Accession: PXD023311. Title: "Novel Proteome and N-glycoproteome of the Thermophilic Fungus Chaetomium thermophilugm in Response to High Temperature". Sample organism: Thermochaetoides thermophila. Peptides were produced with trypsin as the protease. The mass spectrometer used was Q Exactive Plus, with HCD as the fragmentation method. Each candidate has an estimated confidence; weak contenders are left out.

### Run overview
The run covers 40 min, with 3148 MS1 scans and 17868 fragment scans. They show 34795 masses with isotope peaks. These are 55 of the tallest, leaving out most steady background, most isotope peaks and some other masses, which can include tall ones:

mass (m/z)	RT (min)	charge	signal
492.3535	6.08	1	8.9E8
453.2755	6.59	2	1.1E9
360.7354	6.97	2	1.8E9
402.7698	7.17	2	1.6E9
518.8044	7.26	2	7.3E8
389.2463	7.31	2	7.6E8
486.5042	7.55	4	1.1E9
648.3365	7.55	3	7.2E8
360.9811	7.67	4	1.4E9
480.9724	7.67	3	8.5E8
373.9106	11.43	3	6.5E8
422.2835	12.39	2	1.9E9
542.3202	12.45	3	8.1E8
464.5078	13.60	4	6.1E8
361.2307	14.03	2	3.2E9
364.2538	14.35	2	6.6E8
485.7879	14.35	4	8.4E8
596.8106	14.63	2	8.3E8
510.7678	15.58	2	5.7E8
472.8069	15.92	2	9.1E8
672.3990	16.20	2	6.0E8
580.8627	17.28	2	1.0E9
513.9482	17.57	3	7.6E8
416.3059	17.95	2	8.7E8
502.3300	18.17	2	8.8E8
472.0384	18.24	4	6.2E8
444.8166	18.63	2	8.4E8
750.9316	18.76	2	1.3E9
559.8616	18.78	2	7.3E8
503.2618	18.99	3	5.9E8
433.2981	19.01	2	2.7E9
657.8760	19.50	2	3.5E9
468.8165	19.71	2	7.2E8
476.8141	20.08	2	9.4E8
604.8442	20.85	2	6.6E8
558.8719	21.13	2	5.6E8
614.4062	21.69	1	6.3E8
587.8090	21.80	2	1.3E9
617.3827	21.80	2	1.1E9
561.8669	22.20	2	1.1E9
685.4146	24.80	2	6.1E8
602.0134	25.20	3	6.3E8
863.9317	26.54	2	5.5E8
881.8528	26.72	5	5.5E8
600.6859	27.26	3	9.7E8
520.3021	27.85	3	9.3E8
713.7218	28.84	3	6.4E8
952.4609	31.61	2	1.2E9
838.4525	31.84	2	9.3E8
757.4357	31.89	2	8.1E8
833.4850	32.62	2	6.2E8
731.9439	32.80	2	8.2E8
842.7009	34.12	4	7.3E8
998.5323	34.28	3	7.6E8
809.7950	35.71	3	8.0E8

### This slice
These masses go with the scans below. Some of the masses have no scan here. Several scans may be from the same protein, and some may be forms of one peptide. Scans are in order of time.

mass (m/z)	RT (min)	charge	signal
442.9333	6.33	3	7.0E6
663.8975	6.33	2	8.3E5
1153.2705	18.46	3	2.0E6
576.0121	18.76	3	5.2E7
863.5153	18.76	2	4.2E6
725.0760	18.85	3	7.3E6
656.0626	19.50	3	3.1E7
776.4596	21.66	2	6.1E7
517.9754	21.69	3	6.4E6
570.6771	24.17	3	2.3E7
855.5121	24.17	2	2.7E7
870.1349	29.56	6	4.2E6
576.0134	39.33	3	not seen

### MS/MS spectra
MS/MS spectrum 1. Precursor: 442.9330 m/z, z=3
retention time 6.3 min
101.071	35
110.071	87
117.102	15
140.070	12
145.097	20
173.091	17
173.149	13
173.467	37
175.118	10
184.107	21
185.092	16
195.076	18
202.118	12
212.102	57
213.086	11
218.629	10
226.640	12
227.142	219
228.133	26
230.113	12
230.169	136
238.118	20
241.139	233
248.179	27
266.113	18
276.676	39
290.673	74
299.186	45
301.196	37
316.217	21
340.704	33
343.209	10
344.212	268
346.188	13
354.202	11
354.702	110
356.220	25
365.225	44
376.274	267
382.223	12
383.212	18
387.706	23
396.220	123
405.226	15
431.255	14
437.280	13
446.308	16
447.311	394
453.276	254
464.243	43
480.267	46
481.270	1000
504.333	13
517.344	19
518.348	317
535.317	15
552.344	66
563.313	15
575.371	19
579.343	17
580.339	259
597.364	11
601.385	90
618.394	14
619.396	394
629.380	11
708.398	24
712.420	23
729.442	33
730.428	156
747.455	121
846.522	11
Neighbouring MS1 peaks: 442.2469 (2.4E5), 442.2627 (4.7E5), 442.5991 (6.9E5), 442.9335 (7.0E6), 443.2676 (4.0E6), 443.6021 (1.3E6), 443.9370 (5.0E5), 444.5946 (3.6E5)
Top candidate: [TMT6plex]-NHVQTAAK[TMT6plex] (firm, 99%)
Labelled peaks:
ion	m/z
y1	376.274
y2	447.311
y3	518.348
y4	619.396
y5	747.455
y6	846.522
b1	344.212
b2	481.270
b2++	241.139
b3	580.339
b3++	290.673
b4	708.398
b4++	354.702
b5++	405.226
y4-H2O	601.385
y4-H2O++	301.196
y5-H2O	729.442
y5-NH3	730.428
y5-H2O++	365.225
b2-NH3	464.243
b3-NH3	563.313
b4-NH3++	346.188
b5-H2O++	396.220
a1	316.217
a2	453.276
a3	552.344
internal TA-CO	145.097
internal TA	173.091
internal QT-CO	202.118
internal QT-H2O	212.102
internal VQ	228.133
internal QT	230.113
immonium Q	101.071
immonium H	110.071
intact tag	230.169

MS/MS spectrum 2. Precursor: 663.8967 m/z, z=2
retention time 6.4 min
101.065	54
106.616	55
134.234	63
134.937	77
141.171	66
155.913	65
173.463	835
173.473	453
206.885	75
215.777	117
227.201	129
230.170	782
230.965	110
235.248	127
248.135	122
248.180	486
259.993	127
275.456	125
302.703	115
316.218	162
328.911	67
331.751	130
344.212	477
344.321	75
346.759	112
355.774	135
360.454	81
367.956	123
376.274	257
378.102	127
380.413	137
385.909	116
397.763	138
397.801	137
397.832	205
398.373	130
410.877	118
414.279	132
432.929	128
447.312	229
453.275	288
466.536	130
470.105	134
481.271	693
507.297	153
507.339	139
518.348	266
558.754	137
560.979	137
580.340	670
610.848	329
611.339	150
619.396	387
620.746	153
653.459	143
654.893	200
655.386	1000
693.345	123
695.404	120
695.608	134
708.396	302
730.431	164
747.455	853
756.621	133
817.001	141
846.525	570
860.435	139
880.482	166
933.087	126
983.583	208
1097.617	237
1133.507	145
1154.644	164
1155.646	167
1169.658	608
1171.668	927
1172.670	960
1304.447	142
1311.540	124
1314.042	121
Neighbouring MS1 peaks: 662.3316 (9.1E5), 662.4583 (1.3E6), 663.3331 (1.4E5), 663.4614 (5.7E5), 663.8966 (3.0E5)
The same neutral mass as scan 1, in a different charge state and at about the same time. The peaks in common include that scan's b3, b4, y1, y2, y3, y4, y5 and y6.
Top candidate: [TMT6plex]-NHVQTAAK[TMT6plex] (firm, 99%)
Labelled peaks:
ion	m/z
y1	376.274
y2	447.312
y3	518.348
y4	619.396
y5	747.455
y6	846.525
y7	983.583
b1	344.212
b2	481.271
b3	580.340
b4	708.396
b6	880.482
y5-NH3	730.431
a1	316.218
a2	453.275
precursor-H2O++	654.893
precursor-NH3++	655.386
intact tag	230.170

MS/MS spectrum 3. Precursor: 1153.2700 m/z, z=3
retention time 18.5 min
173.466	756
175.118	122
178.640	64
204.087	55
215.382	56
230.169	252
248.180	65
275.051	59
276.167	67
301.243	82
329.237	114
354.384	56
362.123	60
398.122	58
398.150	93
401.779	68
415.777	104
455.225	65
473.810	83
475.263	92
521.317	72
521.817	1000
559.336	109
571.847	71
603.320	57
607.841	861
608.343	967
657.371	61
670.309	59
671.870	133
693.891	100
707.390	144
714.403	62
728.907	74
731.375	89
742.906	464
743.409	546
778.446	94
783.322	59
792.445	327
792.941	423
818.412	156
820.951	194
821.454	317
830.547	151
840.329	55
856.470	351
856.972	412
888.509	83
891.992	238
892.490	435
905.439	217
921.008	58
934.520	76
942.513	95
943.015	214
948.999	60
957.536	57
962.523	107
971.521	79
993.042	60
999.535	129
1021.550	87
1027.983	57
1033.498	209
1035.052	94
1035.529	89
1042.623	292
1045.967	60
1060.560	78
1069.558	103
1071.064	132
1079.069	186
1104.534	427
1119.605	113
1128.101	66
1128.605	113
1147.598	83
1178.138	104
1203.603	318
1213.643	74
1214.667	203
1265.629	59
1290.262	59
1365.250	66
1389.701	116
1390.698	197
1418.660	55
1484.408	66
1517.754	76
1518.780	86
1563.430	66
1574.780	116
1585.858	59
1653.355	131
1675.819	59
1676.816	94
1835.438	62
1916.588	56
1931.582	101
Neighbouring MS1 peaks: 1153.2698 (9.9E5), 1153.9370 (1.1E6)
Top candidate: [TMT6plex]-VGSK[TMT6plex]PN[Deamidated]GNGAAAVGAATGGASVVAQSSQQAQTR picked at isotope +1 (good, 90%)
Labelled peaks:
ion	m/z
y1	175.118
y2	276.167
y4	475.263
y5	603.320
y6	731.375
y7	818.412
y8	905.439
y9	1033.498
y10	1104.534
y11	1203.603
y13	1389.701
y15	1517.754
y16	1574.780
y17	1675.819
b1	329.237
b4	830.547
b4++	415.777
b6	1042.623
b6++	521.817
b21-NH3++	1069.558
b30-NH3++	1518.780
a1	301.243
internal SK[TMT6plex]PN[Deamidated]	657.371
intact tag	230.169
y13 iso1	1390.698
y17 iso1	1676.816

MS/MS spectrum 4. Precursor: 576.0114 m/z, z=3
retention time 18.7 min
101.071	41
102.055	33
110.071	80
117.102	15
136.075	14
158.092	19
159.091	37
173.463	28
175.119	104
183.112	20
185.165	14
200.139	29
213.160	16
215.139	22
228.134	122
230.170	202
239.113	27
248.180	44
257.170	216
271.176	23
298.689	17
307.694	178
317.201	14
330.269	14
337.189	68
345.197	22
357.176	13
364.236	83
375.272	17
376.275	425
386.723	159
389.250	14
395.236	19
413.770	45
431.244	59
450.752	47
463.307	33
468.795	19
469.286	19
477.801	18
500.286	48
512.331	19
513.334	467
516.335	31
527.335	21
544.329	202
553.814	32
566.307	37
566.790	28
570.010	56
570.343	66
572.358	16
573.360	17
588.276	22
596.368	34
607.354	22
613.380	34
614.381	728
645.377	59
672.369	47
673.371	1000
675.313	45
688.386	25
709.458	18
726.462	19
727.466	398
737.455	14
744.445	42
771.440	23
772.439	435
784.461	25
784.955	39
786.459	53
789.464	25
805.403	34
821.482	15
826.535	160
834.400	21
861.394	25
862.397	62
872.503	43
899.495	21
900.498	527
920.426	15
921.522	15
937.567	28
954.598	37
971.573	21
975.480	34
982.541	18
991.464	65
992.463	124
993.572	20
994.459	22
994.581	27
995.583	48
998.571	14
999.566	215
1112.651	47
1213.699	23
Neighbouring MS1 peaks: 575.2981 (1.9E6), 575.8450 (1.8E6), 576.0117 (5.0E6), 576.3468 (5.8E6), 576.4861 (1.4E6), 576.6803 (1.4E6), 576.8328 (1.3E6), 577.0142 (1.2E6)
Top candidate: [TMT6plex]-SGGLEVQVITHK[TMT6plex] (firm, 99%)
Labelled peaks:
ion	m/z
y1	376.275
y2	513.334
y2++	257.170
y3	614.381
y3++	307.694
y4	727.466
y4++	364.236
y5	826.535
y5++	413.770
y6	954.598
y6++	477.801
y7++	527.335
b1	317.201
b3	431.244
b4	544.329
b5	673.371
b6	772.439
b7	900.498
b8	999.566
b9	1112.651
b10	1213.699
y3-H2O	596.368
y3-H2O++	298.689
y4-H2O	709.458
y6-NH3	937.567
y6-H2O++	468.795
y6-NH3++	469.286
b8-NH3	982.541
a4	516.335
a5	645.377
a6	744.445
a7	872.503
a8	971.573
precursor-H2O+++	570.010
precursor-NH3+++	570.343
internal VI-CO	185.165
internal VQ-CO	200.139
internal VI	213.160
internal IT	215.139
internal VQ	228.134
internal TH	239.113
internal EVQ	357.176
immonium Q	101.071
immonium E	102.055
immonium H	110.071
intact tag	230.170

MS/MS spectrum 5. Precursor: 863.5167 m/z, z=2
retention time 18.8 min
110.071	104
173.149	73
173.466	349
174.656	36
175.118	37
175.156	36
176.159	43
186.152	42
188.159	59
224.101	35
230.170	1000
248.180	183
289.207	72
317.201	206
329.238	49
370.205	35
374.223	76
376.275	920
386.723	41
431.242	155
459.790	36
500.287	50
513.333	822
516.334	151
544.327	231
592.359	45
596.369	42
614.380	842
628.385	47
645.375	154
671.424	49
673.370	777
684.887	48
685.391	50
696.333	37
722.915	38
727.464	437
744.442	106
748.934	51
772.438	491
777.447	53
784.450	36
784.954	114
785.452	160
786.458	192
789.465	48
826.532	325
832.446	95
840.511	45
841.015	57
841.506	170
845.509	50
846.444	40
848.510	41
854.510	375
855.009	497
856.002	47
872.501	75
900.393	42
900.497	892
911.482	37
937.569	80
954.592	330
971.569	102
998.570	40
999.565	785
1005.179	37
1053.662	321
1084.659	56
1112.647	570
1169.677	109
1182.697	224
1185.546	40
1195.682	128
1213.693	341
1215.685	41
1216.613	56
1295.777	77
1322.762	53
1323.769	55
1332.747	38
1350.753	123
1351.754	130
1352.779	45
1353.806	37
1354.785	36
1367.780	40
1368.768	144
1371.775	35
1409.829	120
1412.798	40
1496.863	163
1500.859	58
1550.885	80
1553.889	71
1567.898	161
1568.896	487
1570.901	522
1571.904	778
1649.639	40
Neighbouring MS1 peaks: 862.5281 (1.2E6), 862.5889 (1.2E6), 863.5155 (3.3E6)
The same neutral mass as scan 4, at another charge and at about the same time. Shared peaks include that scan's b9, b10, y1, y2, y3, y4, y5 and y6.
Top candidate: [TMT6plex]-SGGLEVQVITHK[TMT6plex] (firm, 99%)
Labelled peaks:
ion	m/z
y1	376.275
y2	513.333
y3	614.380
y4	727.464
y5	826.532
y6	954.592
y7	1053.662
y8	1182.697
y9	1295.777
y11	1409.829
b1	317.201
b2	374.223
b3	431.242
b4	544.327
b5	673.370
b6	772.438
b7	900.497
b8	999.565
b9	1112.647
b10	1213.693
b11	1350.753
y3-H2O	596.369
y6-NH3	937.569
b10-H2O	1195.682
b11-H2O	1332.747
a1	289.207
a4	516.334
a5	645.375
a6	744.442
a7	872.501
a8	971.569
a9	1084.659
a11	1322.762
precursor-H2O++	854.510
immonium H	110.071
intact tag	230.170
precursor-H2O++ iso1	855.009
a11 iso1	1323.769
b11 iso1	1351.754

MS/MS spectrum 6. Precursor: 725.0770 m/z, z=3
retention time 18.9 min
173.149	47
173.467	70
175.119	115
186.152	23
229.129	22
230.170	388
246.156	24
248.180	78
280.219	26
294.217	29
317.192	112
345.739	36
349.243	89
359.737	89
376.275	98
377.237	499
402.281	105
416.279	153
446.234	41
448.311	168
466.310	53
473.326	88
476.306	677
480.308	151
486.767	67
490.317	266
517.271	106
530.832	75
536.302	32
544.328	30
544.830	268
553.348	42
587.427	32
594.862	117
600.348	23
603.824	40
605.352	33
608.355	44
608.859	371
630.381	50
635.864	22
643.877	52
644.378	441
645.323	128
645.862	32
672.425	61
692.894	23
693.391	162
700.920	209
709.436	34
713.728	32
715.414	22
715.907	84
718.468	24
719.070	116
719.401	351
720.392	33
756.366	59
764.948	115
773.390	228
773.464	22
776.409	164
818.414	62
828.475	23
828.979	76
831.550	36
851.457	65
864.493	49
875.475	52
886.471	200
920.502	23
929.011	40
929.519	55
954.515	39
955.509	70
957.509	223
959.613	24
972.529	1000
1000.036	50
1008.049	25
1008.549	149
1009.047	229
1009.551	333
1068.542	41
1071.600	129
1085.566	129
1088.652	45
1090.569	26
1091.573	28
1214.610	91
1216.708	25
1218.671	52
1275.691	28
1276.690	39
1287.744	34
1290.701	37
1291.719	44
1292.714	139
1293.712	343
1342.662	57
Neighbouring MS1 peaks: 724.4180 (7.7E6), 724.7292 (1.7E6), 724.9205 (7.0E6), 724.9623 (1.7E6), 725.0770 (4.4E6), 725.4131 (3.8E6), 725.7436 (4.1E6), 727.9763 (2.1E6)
Top candidate: [TMT6plex]-K[TMT6plex]MLQEQALQQAEAAR (firm, 99%)
Labelled peaks:
ion	m/z
y1	175.119
y2	246.156
y3	317.192
y4	446.234
y5	517.271
y6	645.323
y7	773.390
y8	886.471
y9	957.509
y10	1085.566
y11	1214.610
y12	1342.662
b1	587.427
b1++	294.217
b2	718.468
b2++	359.737
b3	831.550
b3++	416.279
b4	959.613
b4++	480.308
b5	1088.652
b5++	544.830
b6	1216.708
b6++	608.859
b7	1287.744
b7++	644.378
b8++	700.920
b9++	764.948
b10++	828.979
b11++	864.493
b12++	929.011
y2-NH3	229.129
y7-NH3	756.366
y10-NH3	1068.542
b6-NH3++	600.348
b7-NH3++	635.864
b12-NH3++	920.502
precursor-H2O+++	719.070
precursor-NH3+++	719.401
intact tag	230.170
b12++ iso1	929.519
Likely also present: [TMT6plex]-FVPVGNDNK[TMT6plex], 2+, precursor 724.42. Ions: y1 376.275, b2 476.306, y2 490.317, b4 672.425, y5 776.409, y6 875.475, y7 972.529, y8 1071.600

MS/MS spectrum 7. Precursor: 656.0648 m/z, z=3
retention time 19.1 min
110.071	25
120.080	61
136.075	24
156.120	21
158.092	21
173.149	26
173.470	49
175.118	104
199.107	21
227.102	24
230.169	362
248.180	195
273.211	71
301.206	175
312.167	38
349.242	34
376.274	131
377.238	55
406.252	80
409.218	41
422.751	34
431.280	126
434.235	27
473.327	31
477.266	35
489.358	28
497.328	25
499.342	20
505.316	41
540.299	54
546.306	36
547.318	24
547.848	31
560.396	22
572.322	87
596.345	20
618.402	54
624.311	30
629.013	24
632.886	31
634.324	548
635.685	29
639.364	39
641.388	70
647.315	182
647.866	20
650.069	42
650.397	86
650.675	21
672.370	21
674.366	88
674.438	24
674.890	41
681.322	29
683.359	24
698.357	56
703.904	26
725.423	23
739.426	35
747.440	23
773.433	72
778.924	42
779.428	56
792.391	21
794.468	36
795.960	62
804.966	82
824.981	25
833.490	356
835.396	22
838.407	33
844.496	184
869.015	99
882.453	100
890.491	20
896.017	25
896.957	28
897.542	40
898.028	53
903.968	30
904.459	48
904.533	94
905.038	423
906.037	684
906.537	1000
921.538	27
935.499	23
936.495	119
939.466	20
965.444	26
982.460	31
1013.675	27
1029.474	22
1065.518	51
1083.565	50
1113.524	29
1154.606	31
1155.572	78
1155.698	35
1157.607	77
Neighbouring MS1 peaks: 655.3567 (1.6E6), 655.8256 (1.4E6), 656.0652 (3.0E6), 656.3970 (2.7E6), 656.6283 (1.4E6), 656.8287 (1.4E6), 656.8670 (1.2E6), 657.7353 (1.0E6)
Top candidate: [TMT6plex]-APVGTRPTLPEIEK[TMT6plex] (good, 90%)
Labelled peaks:
ion	m/z
y1	376.274
y2	505.316
y3	618.402
y4	747.440
y5	844.496
y5++	422.751
y13++	833.490
b1	301.206
b3	497.328
b6++	406.252
b11++	674.890
b13++	795.960
y13-NH3++	824.981
b6-NH3	794.468
a1	273.211
intact tag	230.169

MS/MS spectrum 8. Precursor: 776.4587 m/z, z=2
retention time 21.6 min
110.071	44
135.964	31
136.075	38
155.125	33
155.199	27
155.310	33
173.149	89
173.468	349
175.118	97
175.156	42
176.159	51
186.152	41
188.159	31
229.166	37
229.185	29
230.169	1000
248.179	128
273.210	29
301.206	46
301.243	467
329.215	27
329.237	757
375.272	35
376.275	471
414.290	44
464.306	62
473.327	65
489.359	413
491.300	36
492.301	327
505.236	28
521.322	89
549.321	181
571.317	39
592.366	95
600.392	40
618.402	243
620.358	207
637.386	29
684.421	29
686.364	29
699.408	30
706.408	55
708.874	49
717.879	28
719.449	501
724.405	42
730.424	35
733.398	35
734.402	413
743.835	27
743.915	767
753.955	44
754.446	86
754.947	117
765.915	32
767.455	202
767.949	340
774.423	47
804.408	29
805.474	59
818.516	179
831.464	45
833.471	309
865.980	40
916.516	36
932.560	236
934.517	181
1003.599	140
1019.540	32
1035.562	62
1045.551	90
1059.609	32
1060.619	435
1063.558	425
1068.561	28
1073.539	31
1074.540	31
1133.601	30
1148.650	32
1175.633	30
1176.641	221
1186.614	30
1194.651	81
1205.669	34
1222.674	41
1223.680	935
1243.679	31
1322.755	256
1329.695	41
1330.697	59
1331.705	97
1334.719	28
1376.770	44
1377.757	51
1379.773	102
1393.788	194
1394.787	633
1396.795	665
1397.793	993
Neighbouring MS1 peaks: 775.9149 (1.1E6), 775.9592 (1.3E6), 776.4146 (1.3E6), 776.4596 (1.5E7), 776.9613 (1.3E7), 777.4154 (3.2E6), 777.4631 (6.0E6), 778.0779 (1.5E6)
Top candidate: [TMT6plex]-VYGANVTELK[TMT6plex] (firm, 99%)
Labelled peaks:
ion	m/z
y1	376.275
y2	489.359
y3	618.402
y4	719.449
y5	818.516
y6	932.560
y7	1003.599
y8	1060.619
y9	1223.680
b1	329.237
b2	492.301
b3	549.321
b4	620.358
b5	734.402
b6	833.471
b7	934.517
b8	1063.558
b9	1176.641
y3-H2O	600.392
y9-H2O	1205.669
b8-H2O	1045.551
a1	301.243
a2	464.306
a3	521.322
a4	592.366
a5	706.408
a6	805.474
a8	1035.562
a9	1148.650
precursor-H2O++	767.455
precursor-NH3++	767.949
immonium Y	136.075
intact tag	230.169

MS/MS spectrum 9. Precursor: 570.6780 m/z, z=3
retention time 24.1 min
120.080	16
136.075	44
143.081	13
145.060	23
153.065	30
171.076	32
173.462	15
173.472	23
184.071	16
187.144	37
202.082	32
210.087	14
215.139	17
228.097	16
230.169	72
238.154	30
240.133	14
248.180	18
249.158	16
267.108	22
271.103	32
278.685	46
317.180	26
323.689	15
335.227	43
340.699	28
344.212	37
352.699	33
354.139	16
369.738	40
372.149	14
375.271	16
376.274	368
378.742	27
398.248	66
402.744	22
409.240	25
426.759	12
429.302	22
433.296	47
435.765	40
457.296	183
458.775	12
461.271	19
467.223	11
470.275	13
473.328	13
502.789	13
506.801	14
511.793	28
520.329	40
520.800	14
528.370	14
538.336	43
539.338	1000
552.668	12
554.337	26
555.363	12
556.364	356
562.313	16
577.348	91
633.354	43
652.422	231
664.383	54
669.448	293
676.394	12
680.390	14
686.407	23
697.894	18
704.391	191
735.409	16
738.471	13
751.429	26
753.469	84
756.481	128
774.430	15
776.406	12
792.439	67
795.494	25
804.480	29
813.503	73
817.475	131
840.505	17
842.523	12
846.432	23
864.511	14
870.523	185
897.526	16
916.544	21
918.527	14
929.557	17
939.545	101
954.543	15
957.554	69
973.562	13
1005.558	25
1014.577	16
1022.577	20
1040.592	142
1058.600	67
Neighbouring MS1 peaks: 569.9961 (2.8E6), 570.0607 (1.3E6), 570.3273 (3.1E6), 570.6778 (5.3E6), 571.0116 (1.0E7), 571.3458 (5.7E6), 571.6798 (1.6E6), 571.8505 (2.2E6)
Top candidate: [TMT6plex]-NIVLSGGSTLYK[TMT6plex] (firm, 99%)
Labelled peaks:
ion	m/z
y1	376.274
y2	539.338
y3	652.422
y4	753.469
y5	840.505
y6	897.526
y7	954.543
b1	344.212
b2	457.296
b3	556.364
b4	669.448
b5	756.481
b6	813.503
b7	870.523
b8	957.554
b9	1058.600
b5-H2O	738.471
b6-H2O	795.494
b8-H2O	939.545
b9-H2O	1040.592
a2	429.302
a3	528.370
a7	842.523
a8	929.557
internal SG	145.060
internal SGG-H2O	184.071
internal TL-CO	187.144
internal SGG	202.082
internal TL	215.139
immonium Y	136.075
intact tag	230.169
Likely also present: [TMT6plex]-GQFAALVGASGSGK[TMT6plex], 3+, precursor 570.00. Ions: y2 433.296, y3 520.329, b3 562.313, y4 577.348, b4 633.354, y5 664.383, b5 704.391, y7 792.439, b6 817.475, b7 916.544, b8 973.562

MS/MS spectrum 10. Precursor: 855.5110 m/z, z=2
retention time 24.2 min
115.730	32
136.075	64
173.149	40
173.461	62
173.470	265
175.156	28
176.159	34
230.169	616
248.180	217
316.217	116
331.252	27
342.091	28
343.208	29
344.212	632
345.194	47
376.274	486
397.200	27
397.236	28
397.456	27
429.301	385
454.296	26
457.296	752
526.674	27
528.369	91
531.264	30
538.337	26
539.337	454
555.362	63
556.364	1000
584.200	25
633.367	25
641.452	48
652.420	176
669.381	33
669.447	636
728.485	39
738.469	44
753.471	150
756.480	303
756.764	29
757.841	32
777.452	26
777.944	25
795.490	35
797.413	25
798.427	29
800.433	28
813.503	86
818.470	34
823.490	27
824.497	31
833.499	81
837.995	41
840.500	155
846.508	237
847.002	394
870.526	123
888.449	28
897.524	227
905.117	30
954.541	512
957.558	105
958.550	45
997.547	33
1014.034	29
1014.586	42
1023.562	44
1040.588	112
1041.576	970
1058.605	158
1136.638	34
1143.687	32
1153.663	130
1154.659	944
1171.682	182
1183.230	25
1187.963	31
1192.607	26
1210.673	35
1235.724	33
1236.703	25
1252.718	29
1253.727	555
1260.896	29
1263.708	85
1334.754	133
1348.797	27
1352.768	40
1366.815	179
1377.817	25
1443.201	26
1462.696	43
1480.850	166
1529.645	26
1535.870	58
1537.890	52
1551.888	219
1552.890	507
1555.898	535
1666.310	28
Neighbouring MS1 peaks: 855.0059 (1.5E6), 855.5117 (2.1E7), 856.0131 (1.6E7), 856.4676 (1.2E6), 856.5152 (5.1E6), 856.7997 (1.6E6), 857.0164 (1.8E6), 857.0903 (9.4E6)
Same neutral mass as scan 9, in a different charge state and at about the same time. Shared peaks include scan 9's b9, y1, y2, y3, y4, y5, y6 and y7.
Top candidate: [TMT6plex]-NIVLSGGSTLYK[TMT6plex] (firm, 99%)
Labelled peaks:
ion	m/z
y1	376.274
y2	539.337
y3	652.420
y4	753.471
y5	840.500
y6	897.524
y7	954.541
y8	1041.576
y9	1154.659
y10	1253.727
y11	1366.815
b1	344.212
b2	457.296
b3	556.364
b4	669.447
b5	756.480
b6	813.503
b7	870.526
b8	957.558
b9	1058.605
b10	1171.682
b11	1334.754
y8-H2O	1023.562
y9-H2O	1136.638
y10-H2O	1235.724
y10-NH3	1236.703
y11-H2O	1348.797
b5-H2O	738.469
b6-H2O	795.490
b9-H2O	1040.588
b10-H2O	1153.663
a1	316.217
a2	429.301
a3	528.369
a4	641.452
a5	728.485
a10	1143.687
precursor-H2O++	846.508
precursor-NH3++	847.002
immonium Y	136.075
intact tag	230.169

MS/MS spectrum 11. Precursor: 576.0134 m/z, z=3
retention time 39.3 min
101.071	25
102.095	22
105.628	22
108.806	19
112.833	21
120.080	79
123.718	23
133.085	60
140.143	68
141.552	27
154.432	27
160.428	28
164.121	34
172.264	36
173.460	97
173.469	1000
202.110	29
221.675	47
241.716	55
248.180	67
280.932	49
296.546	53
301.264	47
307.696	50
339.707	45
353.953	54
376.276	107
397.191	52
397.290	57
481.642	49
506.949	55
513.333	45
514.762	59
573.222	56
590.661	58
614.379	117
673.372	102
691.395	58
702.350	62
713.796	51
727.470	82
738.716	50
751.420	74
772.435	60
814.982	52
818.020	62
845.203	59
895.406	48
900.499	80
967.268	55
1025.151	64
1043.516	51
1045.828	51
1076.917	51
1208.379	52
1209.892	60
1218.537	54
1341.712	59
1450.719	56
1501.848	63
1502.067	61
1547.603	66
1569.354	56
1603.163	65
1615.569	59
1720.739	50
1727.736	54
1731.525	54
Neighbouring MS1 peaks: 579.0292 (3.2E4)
The same neutral mass as scan 5, in a different charge state, but 21 min later. Shared peaks include that scan's b5, b6, b7, y1, y2, y3 and y4.
Top candidate: [TMT6plex]-SGGLEVQVITHK[TMT6plex] (good, 90%)
Labelled peaks:
ion	m/z
y1	376.276
y2	513.333
y3	614.379
y3++	307.696
y4	727.470
b5	673.372
b6	772.435
b7	900.499
immonium Q	101.071

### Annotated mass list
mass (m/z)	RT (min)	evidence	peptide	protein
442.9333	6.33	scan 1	[TMT6plex]-NHVQTAAK[TMT6plex]	TIF32
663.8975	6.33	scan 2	[TMT6plex]-NHVQTAAK[TMT6plex]	TIF32
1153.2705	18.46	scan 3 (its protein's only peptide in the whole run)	[TMT6plex]-VGSK[TMT6plex]PN[Deamidated]GNGAAAVGAATGGASVVAQSSQQAQTR picked at isotope +1	Membrane protein (Ptm1)-like protein (G0SFH1) (rests on one peptide)
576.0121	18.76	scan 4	[TMT6plex]-SGGLEVQVITHK[TMT6plex]	Actin-related protein 3 (G0RXX3)
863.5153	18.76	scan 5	[TMT6plex]-SGGLEVQVITHK[TMT6plex]	Actin-related protein 3 (G0RXX3)
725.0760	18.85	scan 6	[TMT6plex]-K[TMT6plex]MLQEQALQQAEAAR	TIF32
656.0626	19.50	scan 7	[TMT6plex]-APVGTRPTLPEIEK[TMT6plex]	alanine--glyoxylate transaminase (G0RZB6)
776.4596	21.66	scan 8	[TMT6plex]-VYGANVTELK[TMT6plex]	alanine--glyoxylate transaminase (G0RZB6)
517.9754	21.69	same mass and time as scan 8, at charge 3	[TMT6plex]-VYGANVTELK[TMT6plex]	alanine--glyoxylate transaminase (G0RZB6)
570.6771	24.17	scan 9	[TMT6plex]-NIVLSGGSTLYK[TMT6plex]	Actin-related protein 3 (G0RXX3)
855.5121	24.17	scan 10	[TMT6plex]-NIVLSGGSTLYK[TMT6plex]	Actin-related protein 3 (G0RXX3)
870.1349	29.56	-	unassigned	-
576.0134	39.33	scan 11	[TMT6plex]-SGGLEVQVITHK[TMT6plex]	Actin-related protein 3 (G0RXX3)

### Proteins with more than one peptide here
- Scans 1, 2 and 6: 2 peptides of Eukaryotic translation initiation factor 3 subunit A (TIF32, G0SHB1, Chaetomium thermophilum). These scans cover residues 210-217 and 629-643 of its 1086 residues.
- Scans 4, 5, 9, 10 and 11: 2 peptides of Actin-related protein 3 (CTHT_0004610, G0RXX3, Chaetomium thermophilum). These scans cover residues 337-348 and 378-389 of its 438 residues.
- Scans 7 and 8: 2 peptides of alanine--glyoxylate transaminase (CTHT_0002380, G0RZB6, Chaetomium thermophilum). These scans cover residues 217-240 of its 497 residues.